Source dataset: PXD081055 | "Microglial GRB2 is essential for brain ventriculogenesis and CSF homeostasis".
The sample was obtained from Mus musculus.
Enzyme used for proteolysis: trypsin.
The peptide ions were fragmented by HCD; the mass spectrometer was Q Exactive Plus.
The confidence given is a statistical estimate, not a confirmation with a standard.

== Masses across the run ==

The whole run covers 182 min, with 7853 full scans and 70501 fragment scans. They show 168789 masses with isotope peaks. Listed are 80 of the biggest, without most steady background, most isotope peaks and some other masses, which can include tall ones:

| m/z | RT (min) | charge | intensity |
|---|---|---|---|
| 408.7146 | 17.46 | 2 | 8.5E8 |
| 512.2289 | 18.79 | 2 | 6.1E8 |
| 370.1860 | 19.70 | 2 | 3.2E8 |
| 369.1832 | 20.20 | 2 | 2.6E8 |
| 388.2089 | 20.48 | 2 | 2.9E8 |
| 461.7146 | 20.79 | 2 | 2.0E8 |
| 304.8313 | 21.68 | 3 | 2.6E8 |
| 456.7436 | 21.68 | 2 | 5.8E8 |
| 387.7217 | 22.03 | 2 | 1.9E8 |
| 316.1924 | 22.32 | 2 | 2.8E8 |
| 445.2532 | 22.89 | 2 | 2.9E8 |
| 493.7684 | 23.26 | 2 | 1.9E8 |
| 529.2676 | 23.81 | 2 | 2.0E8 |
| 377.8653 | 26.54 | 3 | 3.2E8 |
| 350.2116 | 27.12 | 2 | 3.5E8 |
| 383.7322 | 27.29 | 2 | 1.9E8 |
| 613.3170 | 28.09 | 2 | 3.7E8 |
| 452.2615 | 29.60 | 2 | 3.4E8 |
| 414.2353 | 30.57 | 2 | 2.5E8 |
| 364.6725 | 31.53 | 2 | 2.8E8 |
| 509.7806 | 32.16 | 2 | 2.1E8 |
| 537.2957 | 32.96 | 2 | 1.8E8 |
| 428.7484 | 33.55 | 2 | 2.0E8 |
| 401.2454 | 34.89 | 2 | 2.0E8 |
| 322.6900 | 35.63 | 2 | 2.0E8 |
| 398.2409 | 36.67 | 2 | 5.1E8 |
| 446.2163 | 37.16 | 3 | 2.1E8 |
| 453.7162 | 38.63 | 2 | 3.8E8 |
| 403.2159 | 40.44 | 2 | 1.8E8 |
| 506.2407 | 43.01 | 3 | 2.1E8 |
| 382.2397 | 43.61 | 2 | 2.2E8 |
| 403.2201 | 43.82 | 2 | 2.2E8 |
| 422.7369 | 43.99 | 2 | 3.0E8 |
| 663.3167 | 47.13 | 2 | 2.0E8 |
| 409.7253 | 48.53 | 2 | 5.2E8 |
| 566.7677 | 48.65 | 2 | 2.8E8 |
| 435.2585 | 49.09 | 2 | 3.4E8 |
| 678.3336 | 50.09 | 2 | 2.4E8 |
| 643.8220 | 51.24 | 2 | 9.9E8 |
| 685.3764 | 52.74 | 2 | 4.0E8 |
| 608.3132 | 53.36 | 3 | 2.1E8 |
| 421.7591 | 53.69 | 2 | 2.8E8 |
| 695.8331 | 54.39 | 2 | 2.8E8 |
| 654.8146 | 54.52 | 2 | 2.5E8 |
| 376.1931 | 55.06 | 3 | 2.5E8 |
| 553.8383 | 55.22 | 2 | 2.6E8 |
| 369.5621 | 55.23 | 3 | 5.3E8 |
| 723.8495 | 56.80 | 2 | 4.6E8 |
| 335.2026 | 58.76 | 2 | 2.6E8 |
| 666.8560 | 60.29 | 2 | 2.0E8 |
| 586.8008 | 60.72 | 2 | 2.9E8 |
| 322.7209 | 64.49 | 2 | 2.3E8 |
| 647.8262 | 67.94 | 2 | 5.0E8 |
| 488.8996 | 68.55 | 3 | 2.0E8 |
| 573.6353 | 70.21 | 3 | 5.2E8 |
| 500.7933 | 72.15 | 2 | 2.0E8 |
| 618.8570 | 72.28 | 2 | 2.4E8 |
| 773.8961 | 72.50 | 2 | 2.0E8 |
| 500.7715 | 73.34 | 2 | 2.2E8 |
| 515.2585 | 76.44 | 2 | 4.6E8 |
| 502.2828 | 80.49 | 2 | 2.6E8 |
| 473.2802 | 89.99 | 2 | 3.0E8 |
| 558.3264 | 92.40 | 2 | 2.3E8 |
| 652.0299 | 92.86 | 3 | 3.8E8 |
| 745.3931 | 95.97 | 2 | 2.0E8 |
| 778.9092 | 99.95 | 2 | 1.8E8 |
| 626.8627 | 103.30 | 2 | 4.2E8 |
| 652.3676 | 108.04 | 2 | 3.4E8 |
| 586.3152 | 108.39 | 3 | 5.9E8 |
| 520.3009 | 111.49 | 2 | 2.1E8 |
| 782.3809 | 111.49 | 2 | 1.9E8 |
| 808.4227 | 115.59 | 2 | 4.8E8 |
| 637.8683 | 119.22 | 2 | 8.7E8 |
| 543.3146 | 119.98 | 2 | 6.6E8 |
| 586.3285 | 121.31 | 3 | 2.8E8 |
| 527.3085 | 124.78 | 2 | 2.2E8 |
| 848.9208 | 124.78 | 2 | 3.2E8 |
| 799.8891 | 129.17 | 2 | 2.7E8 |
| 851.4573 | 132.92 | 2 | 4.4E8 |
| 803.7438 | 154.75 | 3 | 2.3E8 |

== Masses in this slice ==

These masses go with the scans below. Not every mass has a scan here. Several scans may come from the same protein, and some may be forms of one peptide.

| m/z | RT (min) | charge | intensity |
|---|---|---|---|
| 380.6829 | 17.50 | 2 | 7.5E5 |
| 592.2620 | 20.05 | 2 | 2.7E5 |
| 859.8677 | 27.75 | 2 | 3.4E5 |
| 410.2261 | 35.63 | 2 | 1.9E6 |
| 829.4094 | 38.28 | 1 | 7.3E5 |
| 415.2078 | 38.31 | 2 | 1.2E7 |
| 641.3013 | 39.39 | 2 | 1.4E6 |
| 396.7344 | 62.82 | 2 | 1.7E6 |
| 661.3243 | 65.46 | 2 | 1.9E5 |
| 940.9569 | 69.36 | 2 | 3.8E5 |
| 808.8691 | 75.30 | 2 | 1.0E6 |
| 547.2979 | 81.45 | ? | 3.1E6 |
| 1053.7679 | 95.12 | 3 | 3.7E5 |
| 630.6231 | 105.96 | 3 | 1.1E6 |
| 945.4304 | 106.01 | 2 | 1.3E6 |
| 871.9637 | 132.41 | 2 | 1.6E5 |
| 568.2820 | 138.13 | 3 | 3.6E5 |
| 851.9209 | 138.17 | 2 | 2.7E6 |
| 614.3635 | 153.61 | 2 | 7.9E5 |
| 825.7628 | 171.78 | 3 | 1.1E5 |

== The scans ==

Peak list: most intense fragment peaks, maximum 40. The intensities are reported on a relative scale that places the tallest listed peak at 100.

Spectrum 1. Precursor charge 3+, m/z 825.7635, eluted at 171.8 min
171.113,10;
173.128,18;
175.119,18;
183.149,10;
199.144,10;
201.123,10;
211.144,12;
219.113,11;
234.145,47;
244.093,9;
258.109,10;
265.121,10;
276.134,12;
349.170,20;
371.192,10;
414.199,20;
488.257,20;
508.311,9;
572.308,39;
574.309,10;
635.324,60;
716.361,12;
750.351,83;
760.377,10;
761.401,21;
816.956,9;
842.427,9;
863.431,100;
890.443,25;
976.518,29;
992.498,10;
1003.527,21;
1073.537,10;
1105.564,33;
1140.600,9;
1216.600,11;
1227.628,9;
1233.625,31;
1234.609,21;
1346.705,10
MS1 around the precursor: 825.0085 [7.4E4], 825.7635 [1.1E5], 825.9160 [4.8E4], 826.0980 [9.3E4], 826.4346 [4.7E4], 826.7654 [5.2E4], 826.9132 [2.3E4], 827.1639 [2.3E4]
Interpreted peaks:
175.119  y(1) +R
488.257  y(4) +NQA
635.324  y(5) +F
750.351  y(6) +D
863.431  y(7) +L
976.518  y(8) +I
1105.564  y(9) +E
1233.625  y(10) +Q
1346.705  y(11) +I
171.113  b(2) +AV
414.199  b(4) +QD
842.427  b(8)
1216.600  y(10)-NH3
173.128  int SL-CO
201.123  int SL
244.093  int QD
258.109  int QE
371.192  int IQE
Rank 1: AVQDVESLSSLIQEILDFNQAR
Confidence: 99%
Protein: E3 ubiquitin-protein ligase RNF14 (Rnf14, Q9JI90)

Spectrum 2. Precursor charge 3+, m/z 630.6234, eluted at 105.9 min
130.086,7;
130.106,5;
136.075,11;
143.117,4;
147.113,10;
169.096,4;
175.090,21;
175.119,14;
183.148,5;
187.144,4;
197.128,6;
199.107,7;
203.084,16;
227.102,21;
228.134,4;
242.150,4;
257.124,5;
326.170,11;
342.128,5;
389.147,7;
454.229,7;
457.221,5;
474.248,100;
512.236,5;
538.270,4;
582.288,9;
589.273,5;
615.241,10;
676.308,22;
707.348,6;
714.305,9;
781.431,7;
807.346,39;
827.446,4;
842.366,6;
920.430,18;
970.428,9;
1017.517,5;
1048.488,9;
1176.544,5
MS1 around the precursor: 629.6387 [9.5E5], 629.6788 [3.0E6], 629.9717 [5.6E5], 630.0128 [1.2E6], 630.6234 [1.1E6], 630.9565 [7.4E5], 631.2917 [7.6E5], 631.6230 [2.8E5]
Interpreted peaks:
175.119  y(1) +R
474.248  y(4) +PAM
589.273  y(5) +D
676.308  y(6) +S
807.346  y(7) +M
920.430  y(8) +I
1048.488  y(9) +Q
1176.544  y(10) +Q
203.084  b(2) +AM
389.147  b(4) +AD
615.241  b(6) +PE
714.305  b(7) +V
842.366  b(8) +Q
970.428  b(9) +Q
457.221  y(4)-NH3
175.090  a(2)
169.096  int PA
199.107  int PE-CO
227.102  int PE
228.134  int VQ
242.150  int QI
257.124  int QQ
326.170  int PEV
342.128  int DPE
454.229  int PEVQ
582.288  int PEVQQ
Rank 1: AMADPEVQQIMSDPAMR
Confidence: 99%
Protein: Stress-induced-phosphoprotein 1 (Stip1, Q60864)

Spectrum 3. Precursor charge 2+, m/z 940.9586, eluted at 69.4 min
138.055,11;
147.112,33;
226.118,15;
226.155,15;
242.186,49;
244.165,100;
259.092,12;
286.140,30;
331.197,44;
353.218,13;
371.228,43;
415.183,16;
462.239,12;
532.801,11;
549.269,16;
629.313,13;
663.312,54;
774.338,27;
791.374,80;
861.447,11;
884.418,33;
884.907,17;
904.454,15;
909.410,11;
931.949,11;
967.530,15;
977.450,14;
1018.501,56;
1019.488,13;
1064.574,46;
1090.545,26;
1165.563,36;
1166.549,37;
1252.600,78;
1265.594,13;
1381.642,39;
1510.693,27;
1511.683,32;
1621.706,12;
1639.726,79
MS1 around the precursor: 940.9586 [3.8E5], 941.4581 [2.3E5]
Interpreted peaks:
147.112  y(1) +K
244.165  y(2) +P
331.197  y(3) +S
462.239  y(4) +M
549.269  y(5) +S
663.312  y(6) +N
791.374  y(7) +Q
904.454  y(8) +I
1018.501  y(9) +N
1165.563  y(10) +F
1252.600  y(11) +S
1381.642  y(12) +E
1510.693  y(13) +E
1639.726  y(14) +E
884.418  y(15)²⁺ +K
242.186  b(2) +LK
371.228  b(3) +E
629.313  b(5) +EE
977.450  b(8) +SFN
1090.545  b(9) +I
226.155  y(2)-H2O
774.338  y(7)-NH3
1621.706  y(14)-H2O
353.218  b(3)-H2O
931.949  precursor-H2O²⁺
259.092  int EE
1511.683  y(13) isotope
Rank 1: LKEEESFNIQNSMSPK
Confidence: 99%
Protein: Chondroitin sulfate proteoglycan 5 (Cspg5, Q71M36)

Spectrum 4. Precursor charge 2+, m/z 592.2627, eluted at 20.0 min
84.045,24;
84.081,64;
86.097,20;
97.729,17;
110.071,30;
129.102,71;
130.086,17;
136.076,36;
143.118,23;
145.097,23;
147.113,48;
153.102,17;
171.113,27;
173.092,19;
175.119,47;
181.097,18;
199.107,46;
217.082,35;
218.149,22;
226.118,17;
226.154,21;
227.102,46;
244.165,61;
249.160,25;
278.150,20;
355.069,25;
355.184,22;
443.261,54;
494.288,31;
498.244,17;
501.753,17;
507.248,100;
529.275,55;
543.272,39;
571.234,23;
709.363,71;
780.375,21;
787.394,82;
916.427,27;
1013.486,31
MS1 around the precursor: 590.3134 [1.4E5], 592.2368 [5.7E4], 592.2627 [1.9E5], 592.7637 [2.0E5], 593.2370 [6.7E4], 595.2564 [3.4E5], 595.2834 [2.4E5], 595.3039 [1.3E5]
Interpreted peaks:
175.119  y(1) +R
709.363  y(7)
355.184  y(7)²⁺
217.082  b(2) +TD
84.045  E-H2O immonium
Rank 1: TDEEPPPADGR
Confidence: 90%
Protein: Uncharacterized protein KIAA1143 homolog (Q8K039)

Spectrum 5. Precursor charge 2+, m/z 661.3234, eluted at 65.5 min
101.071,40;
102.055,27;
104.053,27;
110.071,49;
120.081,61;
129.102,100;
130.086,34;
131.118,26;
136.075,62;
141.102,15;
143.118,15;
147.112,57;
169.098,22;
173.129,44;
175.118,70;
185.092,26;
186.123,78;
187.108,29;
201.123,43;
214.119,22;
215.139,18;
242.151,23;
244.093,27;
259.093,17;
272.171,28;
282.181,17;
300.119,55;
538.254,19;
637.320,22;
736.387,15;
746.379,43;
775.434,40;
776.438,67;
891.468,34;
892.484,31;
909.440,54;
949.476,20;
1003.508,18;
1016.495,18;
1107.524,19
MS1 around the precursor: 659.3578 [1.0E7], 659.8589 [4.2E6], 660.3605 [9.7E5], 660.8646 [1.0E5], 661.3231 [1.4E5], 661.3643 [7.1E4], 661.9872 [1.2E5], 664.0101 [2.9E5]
Interpreted peaks:
175.118  y(1) +R
746.379  y(8)
909.440  y(9) +Y
185.092  b(2) +SP
300.119  b(3) +D
102.055  E immonium
136.075  Y immonium
Rank 1: SPDIYGGLSGAER
Confidence: 90%
Protein: Kelch domain-containing protein 7A (Klhdc7a, A2APT9)

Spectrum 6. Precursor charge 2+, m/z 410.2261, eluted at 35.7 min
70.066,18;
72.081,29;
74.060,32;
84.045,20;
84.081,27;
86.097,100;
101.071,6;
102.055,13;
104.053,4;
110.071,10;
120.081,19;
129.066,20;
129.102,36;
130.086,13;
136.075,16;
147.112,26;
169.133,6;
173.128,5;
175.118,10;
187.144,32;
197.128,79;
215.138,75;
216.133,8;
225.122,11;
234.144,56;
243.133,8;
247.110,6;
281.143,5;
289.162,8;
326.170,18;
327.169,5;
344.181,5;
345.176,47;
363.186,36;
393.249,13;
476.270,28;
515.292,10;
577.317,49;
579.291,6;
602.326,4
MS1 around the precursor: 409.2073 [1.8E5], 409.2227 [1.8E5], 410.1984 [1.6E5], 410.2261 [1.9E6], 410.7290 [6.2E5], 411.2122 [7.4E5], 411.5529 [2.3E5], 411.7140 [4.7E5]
Interpreted peaks:
147.112  y(1) +K
234.144  y(2) +S
363.186  y(3) +E
476.270  y(4) +L
577.317  y(5) +T
289.162  y(5)²⁺
243.133  b(2) +EI
344.181  b(3) +T
129.102  y(1)-H2O
130.086  y(1)-NH3
216.133  y(2)-H2O
345.176  y(3)-H2O
225.122  b(2)-H2O
326.170  b(3)-H2O
102.055  a(1)
215.138  a(2)
74.060  T immonium
84.045  E-H2O immonium
84.081  K-NH3 immonium
86.097  L/I immonium
Rank 1: EITLESK
Confidence: 99%
Protein: Ubiquitin-like-conjugating enzyme ATG3 (Atg3, Q9CPX6)

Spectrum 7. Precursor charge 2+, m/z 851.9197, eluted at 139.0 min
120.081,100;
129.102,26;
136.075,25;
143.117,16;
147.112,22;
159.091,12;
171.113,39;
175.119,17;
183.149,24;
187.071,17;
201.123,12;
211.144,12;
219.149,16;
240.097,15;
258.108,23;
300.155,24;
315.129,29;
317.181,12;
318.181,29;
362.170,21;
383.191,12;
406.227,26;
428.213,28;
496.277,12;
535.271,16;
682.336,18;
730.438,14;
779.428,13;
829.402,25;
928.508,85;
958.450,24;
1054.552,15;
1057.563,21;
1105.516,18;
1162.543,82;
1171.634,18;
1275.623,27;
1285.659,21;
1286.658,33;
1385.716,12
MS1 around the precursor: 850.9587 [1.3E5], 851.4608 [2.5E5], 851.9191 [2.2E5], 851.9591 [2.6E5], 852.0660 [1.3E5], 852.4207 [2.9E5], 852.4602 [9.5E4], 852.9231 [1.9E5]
Interpreted peaks:
147.112  y(1) +K
406.227  y(4) +TSA
535.271  y(5) +E
682.336  y(6) +F
829.402  y(7) +F
958.450  y(8) +E
1105.516  y(9) +F
1162.543  y(10) +G
1275.623  y(11) +L
171.113  b(2) +LG
300.155  b(3) +E
428.213  b(4) +Q
129.102  y(1)-H2O
201.123  y(2)-NH3
143.117  a(2)
187.071  int GE
240.097  int EQ-H2O
258.108  int EQ
315.129  int GEQ
318.181  int LGF
120.081  F immonium
Rank 1: LGEQLGFEFFETSAK
Confidence: 99%
Protein: Ras-related protein Rab-3C (Rab3c, P62823)

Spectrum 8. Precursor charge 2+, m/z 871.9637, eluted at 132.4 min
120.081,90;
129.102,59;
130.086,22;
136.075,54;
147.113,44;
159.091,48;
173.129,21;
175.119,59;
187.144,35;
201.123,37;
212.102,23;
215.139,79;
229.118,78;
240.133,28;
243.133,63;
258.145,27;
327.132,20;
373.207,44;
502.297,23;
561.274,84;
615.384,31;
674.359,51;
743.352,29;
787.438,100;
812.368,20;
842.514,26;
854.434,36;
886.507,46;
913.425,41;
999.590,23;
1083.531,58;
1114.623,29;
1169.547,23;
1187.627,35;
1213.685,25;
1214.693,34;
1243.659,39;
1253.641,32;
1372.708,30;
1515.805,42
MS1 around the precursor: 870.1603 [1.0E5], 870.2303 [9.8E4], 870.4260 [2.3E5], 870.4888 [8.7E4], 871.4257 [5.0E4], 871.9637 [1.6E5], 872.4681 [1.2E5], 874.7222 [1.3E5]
Interpreted peaks:
175.119  y(1) +R
561.274  y(6)
674.359  y(7) +I
787.438  y(8) +L
886.507  y(9) +V
999.590  y(10) +L
1114.623  y(11) +D
1243.659  y(12) +E
1372.708  y(13) +E
258.145  b(3) +LGS
240.133  b(3)-H2O
Rank 1: LGSLEEDLVLIGNTGGR
Confidence: 99%
Protein: Teneurin-1 (Tenm1, Q9WTS4)
Probably co-isolated: IESYAAVNHISQLSEEQVLEVVR/3 at m/z 871.79, with b(2) 243.133, y(4) 502.297, y(5) 615.384, y(7) 842.514, y(10) 1187.627, y(13) 1515.805

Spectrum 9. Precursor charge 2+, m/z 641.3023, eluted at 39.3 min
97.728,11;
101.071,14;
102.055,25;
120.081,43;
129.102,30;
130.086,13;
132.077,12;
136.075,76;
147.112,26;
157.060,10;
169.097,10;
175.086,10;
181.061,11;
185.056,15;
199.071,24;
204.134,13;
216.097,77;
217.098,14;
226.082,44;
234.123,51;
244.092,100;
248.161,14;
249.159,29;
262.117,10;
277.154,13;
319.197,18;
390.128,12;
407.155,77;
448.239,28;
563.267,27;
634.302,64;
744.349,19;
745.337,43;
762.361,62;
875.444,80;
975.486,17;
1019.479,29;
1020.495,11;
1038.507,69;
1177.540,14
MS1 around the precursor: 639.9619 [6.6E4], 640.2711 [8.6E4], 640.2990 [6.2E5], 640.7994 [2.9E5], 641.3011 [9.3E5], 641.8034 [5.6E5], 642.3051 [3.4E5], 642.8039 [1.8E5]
Interpreted peaks:
147.112  y(1) +K
248.161  y(2) +T
319.197  y(3) +A
448.239  y(4) +E
563.267  y(5) +D
634.302  y(6) +A
762.361  y(7) +Q
875.444  y(8) +L
1038.507  y(9) +Y
244.092  b(2) +NE
407.155  b(3) +Y
129.102  y(1)-H2O
130.086  y(1)-NH3
744.349  y(7)-H2O
745.337  y(7)-NH3
1020.495  y(9)-H2O
226.082  b(2)-H2O
390.128  b(3)-NH3
216.097  a(2)
249.159  int YL-CO
277.154  int YL
101.071  Q immonium
102.055  E immonium
136.075  Y immonium
Rank 1: NEYLQADEATK
Confidence: 99%
Protein: E3 ubiquitin-protein ligase RNF14 (Rnf14, Q9JI90)

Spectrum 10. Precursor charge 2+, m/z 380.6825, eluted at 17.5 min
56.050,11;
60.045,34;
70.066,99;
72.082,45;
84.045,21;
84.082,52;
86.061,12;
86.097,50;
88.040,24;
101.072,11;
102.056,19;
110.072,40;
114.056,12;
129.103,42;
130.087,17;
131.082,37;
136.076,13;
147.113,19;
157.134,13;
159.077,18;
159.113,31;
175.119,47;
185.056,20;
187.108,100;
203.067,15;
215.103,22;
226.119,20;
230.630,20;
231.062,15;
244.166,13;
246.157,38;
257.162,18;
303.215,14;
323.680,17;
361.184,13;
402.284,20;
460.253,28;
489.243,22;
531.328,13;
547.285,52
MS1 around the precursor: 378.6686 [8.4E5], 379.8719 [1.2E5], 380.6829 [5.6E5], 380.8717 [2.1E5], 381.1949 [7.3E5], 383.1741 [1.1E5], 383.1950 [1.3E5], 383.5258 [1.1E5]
Interpreted peaks:
175.119  y(1) +R
246.157  y(2) +A
361.184  y(3) +D
489.243  y(4) +Q
114.056  b(1) +(+42.01)-A
86.061  a(1)
60.045  S immonium
84.045  Q-NH3 immonium
88.040  D immonium
101.072  Q immonium
Rank 1: (+42.01)-ASAQDAR
Confidence: 90%
Protein: Ras-related protein Rab-3C (Rab3c, P62823)

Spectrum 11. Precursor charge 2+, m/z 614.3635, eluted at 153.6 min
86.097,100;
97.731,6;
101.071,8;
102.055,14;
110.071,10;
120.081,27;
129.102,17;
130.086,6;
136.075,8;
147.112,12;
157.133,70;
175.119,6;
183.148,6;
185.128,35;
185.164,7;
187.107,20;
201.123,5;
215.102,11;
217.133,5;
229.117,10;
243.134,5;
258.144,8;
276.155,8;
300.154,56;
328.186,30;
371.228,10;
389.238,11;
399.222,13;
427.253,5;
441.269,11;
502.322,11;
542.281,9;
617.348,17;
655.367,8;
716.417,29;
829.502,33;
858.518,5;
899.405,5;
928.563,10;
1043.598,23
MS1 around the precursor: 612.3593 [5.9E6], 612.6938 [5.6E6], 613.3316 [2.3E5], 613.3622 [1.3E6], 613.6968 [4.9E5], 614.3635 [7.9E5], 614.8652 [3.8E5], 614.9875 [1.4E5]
Interpreted peaks:
147.112  y(1) +K
276.155  y(2) +E
389.238  y(3) +L
502.322  y(4) +L
617.348  y(5) +D
716.417  y(6) +V
829.502  y(7) +I
928.563  y(8) +V
1043.598  y(9) +D
185.128  b(2) +AL
300.154  b(3) +D
399.222  b(4) +V
129.102  y(1)-H2O
130.086  y(1)-NH3
258.144  y(2)-H2O
371.228  y(3)-H2O
157.133  a(2)
187.107  int DV-CO
201.123  int LD-CO
215.102  int DV
229.117  int LD
243.134  int LE
328.186  int LDV
427.253  int DVIV
441.269  int LDVI
86.097  L/I immonium
102.055  E immonium
Rank 1: ALDVIVDLLEK
Confidence: 99%
Protein: Secernin-3 (Scrn3, Q3TMH2)

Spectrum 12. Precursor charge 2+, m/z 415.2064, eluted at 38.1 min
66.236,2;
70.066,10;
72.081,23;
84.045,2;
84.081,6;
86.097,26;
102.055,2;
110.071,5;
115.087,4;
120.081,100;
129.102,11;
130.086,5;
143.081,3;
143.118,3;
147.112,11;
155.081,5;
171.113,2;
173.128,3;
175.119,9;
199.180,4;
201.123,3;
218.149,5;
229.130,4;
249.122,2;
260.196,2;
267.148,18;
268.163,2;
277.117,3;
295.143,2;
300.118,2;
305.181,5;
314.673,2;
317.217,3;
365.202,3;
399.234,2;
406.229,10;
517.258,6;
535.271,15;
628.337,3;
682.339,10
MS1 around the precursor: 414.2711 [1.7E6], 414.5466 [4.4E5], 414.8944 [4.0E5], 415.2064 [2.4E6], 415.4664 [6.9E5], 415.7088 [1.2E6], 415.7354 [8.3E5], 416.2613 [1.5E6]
Relative to scan 7, this peptide measures about 873.43 Da lighter. Recurring here: scan 7's y(1), y(4), y(5) and y(6).
Interpreted peaks:
147.112  y(1) +K
218.149  y(2) +A
305.181  y(3) +S
406.229  y(4) +T
535.271  y(5) +E
682.339  y(6) +F
295.143  b(2) +FF
129.102  y(1)-H2O
130.086  y(1)-NH3
201.123  y(2)-NH3
517.258  y(5)-H2O
267.148  a(2)
249.122  int FE-CO
277.117  int FE
84.045  E-H2O immonium
84.081  K-NH3 immonium
102.055  E immonium
120.081  F immonium
Rank 1: FFETSAK
Confidence: 99%
Protein: Ras-related protein Rab-3C (Rab3c, P62823) (or a close relative)

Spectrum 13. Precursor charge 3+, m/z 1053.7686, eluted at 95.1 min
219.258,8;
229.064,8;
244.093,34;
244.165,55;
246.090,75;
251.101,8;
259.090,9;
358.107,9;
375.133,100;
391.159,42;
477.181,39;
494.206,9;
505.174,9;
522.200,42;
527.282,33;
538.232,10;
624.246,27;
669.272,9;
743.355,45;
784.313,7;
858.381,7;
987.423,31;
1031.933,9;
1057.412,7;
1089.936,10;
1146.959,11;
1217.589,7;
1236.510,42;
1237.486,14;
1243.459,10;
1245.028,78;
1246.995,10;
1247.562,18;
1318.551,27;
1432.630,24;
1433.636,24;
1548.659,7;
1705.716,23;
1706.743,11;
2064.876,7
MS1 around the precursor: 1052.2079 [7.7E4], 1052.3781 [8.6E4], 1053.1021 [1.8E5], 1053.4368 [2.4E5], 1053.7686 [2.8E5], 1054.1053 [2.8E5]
Interpreted peaks:
244.165  y(2) +PK
527.282  y(5) +GPE
743.355  y(7) +SE
858.381  y(8) +D
987.423  y(9) +E
1432.630  y(13)
1705.716  y(16) +GTD
1031.933  y(19)²⁺ +NNE
1146.959  y(21)²⁺ +DD
1245.028  y(23)²⁺ +PV
1318.551  y(24)²⁺ +F
246.090  b(2) +MN
375.133  b(3) +E
522.200  b(4) +F
669.272  b(5) +F
1236.510  y(23)-NH3²⁺
229.064  b(2)-NH3
358.107  b(3)-NH3
505.174  b(4)-NH3
494.206  a(4)
244.093  int NE
391.159  int NEF
538.232  int NEFF
1433.636  y(13) isotope
Rank 1: MNEFFPVDDNNEGTDADMKEDSEGPEPK at M+2
Confidence: 90%
Protein: ADP-ribose glycohydrolase MACROD2 (Macrod2, Q3UYG8)

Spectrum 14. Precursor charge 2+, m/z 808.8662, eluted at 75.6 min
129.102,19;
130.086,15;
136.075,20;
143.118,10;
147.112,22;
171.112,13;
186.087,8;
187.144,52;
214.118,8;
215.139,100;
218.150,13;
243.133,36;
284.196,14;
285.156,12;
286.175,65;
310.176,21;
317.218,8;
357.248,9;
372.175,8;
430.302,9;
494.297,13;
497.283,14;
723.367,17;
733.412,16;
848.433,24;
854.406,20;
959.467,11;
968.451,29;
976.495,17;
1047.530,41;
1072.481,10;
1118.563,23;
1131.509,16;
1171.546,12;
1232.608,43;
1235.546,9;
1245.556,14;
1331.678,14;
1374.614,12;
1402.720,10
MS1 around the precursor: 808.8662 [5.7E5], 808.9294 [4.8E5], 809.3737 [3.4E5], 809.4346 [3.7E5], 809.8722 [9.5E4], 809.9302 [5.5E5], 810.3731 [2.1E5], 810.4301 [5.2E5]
Interpreted peaks:
147.112  y(1) +K
310.176  y(2) +Y
494.297  y(4) +AL
723.367  y(6) +ND
854.406  y(7) +M
968.451  y(8) +N
1131.509  y(9) +Y
1245.556  y(10) +N
243.133  b(2) +LE
372.175  b(3) +E
129.102  y(1)-H2O
130.086  y(1)-NH3
215.139  a(2)
136.075  Y immonium
Rank 1: LEENYNMNDALYK
Confidence: 99%
Protein: Serpin B6 (Serpinb6, Q60854)

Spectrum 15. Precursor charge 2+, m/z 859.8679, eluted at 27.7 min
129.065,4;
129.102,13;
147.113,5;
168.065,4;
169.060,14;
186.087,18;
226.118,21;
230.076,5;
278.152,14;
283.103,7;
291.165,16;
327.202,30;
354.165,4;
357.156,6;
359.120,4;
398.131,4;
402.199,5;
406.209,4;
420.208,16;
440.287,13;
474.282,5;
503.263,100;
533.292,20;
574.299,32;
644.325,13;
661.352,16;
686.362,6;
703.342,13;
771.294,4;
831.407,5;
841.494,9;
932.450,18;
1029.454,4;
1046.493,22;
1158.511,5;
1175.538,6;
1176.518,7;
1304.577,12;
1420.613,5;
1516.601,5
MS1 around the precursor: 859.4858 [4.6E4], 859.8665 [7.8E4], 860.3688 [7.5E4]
Interpreted peaks:
147.113  y(1) +K
278.152  y(2) +M
406.209  y(3) +Q
503.263  y(4) +P
574.299  y(5) +A
703.342  y(6) +E
831.407  y(7) +Q
932.450  y(8) +T
1046.493  y(9) +N
1175.538  y(10) +E
1304.577  y(11) +E
186.087  b(2) +GQ
129.102  y(1)-H2O
1158.511  y(10)-NH3
169.060  b(2)-NH3
283.103  b(3)-NH3
398.131  b(4)-NH3
226.118  int PQ
230.076  int ND
357.156  int PQM
359.120  int NDE
Rank 1: GQNDEENTQEAPQMK
Confidence: 99%
Protein: ADP-ribose glycohydrolase MACROD2 (Macrod2, Q3UYG8)

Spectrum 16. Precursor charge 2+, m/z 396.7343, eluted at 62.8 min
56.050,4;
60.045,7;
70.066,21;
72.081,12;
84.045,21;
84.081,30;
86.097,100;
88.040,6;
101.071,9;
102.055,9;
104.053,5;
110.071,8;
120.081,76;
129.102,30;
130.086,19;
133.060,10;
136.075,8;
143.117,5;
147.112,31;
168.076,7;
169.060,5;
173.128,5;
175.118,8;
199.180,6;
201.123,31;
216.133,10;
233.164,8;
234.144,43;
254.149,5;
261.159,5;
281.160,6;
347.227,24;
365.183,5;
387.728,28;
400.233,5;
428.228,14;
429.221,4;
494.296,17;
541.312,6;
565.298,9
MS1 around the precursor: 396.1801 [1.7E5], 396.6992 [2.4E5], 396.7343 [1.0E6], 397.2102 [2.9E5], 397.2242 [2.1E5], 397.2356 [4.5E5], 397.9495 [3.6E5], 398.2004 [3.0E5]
Interpreted peaks:
147.112  y(1) +K
234.144  y(2) +S
347.227  y(3) +I
494.296  y(4) +F
129.102  y(1)-H2O
130.086  y(1)-NH3
216.133  y(2)-H2O
168.076  b(2)-H2O
169.060  b(2)-NH3
281.160  b(3)-H2O
428.228  b(4)-H2O
429.221  b(4)-NH3
541.312  b(5)-H2O
101.071  a(1)
387.728  precursor-H2O²⁺
173.128  int IS-CO
201.123  int IS
233.164  int LF-CO
261.159  int LF
60.045  S immonium
84.045  Q-NH3 immonium
84.081  K-NH3 immonium
86.097  L/I immonium
120.081  F immonium
Rank 1: QGLFISK
Confidence: 50%
Next best: QGLFLSK, probability 50%
Protein: Serpin B6 (Serpinb6, Q60854) (or a close relative)

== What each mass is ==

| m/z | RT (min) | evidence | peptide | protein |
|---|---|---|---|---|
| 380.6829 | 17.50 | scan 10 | (+42.01)-ASAQDAR | Rab3c |
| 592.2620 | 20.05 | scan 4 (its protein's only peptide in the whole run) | TDEEPPPADGR | Uncharacterized protein KIAA1143 homolog (Q8K039) (rests on one peptide) |
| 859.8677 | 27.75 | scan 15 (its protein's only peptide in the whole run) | GQNDEENTQEAPQMK | Macrod2 (rests on one peptide) |
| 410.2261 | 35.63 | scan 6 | EITLESK | Atg3 |
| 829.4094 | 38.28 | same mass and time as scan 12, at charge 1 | FFETSAK | Rab3c (or a close relative) |
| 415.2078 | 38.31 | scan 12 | FFETSAK | Rab3c (or a close relative) |
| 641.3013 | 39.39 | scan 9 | NEYLQADEATK | Rnf14 |
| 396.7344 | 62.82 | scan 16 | QGLFISK (I or L uncertain) | Serpinb6 (or a close relative) |
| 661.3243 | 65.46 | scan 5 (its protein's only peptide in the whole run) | SPDIYGGLSGAER | Klhdc7a (rests on one peptide) |
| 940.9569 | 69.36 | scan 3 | LKEEESFNIQNSMSPK | Cspg5 |
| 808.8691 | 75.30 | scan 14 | LEENYNMNDALYK | Serpinb6 |
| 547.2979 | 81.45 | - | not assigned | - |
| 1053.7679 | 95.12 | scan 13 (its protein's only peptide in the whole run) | MNEFFPVDDNNEGTDADMKEDSEGPEPK at M+2 | Macrod2 (rests on one peptide) |
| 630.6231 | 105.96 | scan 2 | AMADPEVQQIMSDPAMR | Stip1 |
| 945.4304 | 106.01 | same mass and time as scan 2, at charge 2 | AMADPEVQQIMSDPAMR | Stip1 |
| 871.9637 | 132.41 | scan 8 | LGSLEEDLVLIGNTGGR | Tenm1 |
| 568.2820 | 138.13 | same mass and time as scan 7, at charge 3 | LGEQLGFEFFETSAK | Rab3c |
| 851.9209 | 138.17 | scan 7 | LGEQLGFEFFETSAK | Rab3c |
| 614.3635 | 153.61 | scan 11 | ALDVIVDLLEK | Scrn3 |
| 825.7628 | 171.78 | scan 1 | AVQDVESLSSLIQEILDFNQAR | Rnf14 |

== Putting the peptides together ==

- Scans 1 and 9: 2 peptides of E3 ubiquitin-protein ligase RNF14 (Rnf14, Q9JI90). These scans cover residues 188-209 and 363-373 of its 485 residues.
- Scans 7, 10 and 12: 3 peptides of Ras-related protein Rab-3C (Rab3c, P62823). These scans cover residues 10-16 and 161-175 of its 227 residues. 1 of the peptides could also come from a close relative.
- Scans 13 and 15: 2 peptides of ADP-ribose glycohydrolase MACROD2 (Macrod2, Q3UYG8). These scans cover residues 51-65 and 236-263 of its 475 residues.
- Scans 14 and 16: 2 peptides of Serpin B6 (Serpinb6, Q60854). These scans cover residues 278-290 and 310-316 of its 378 residues. 1 of the peptides could also come from a close relative.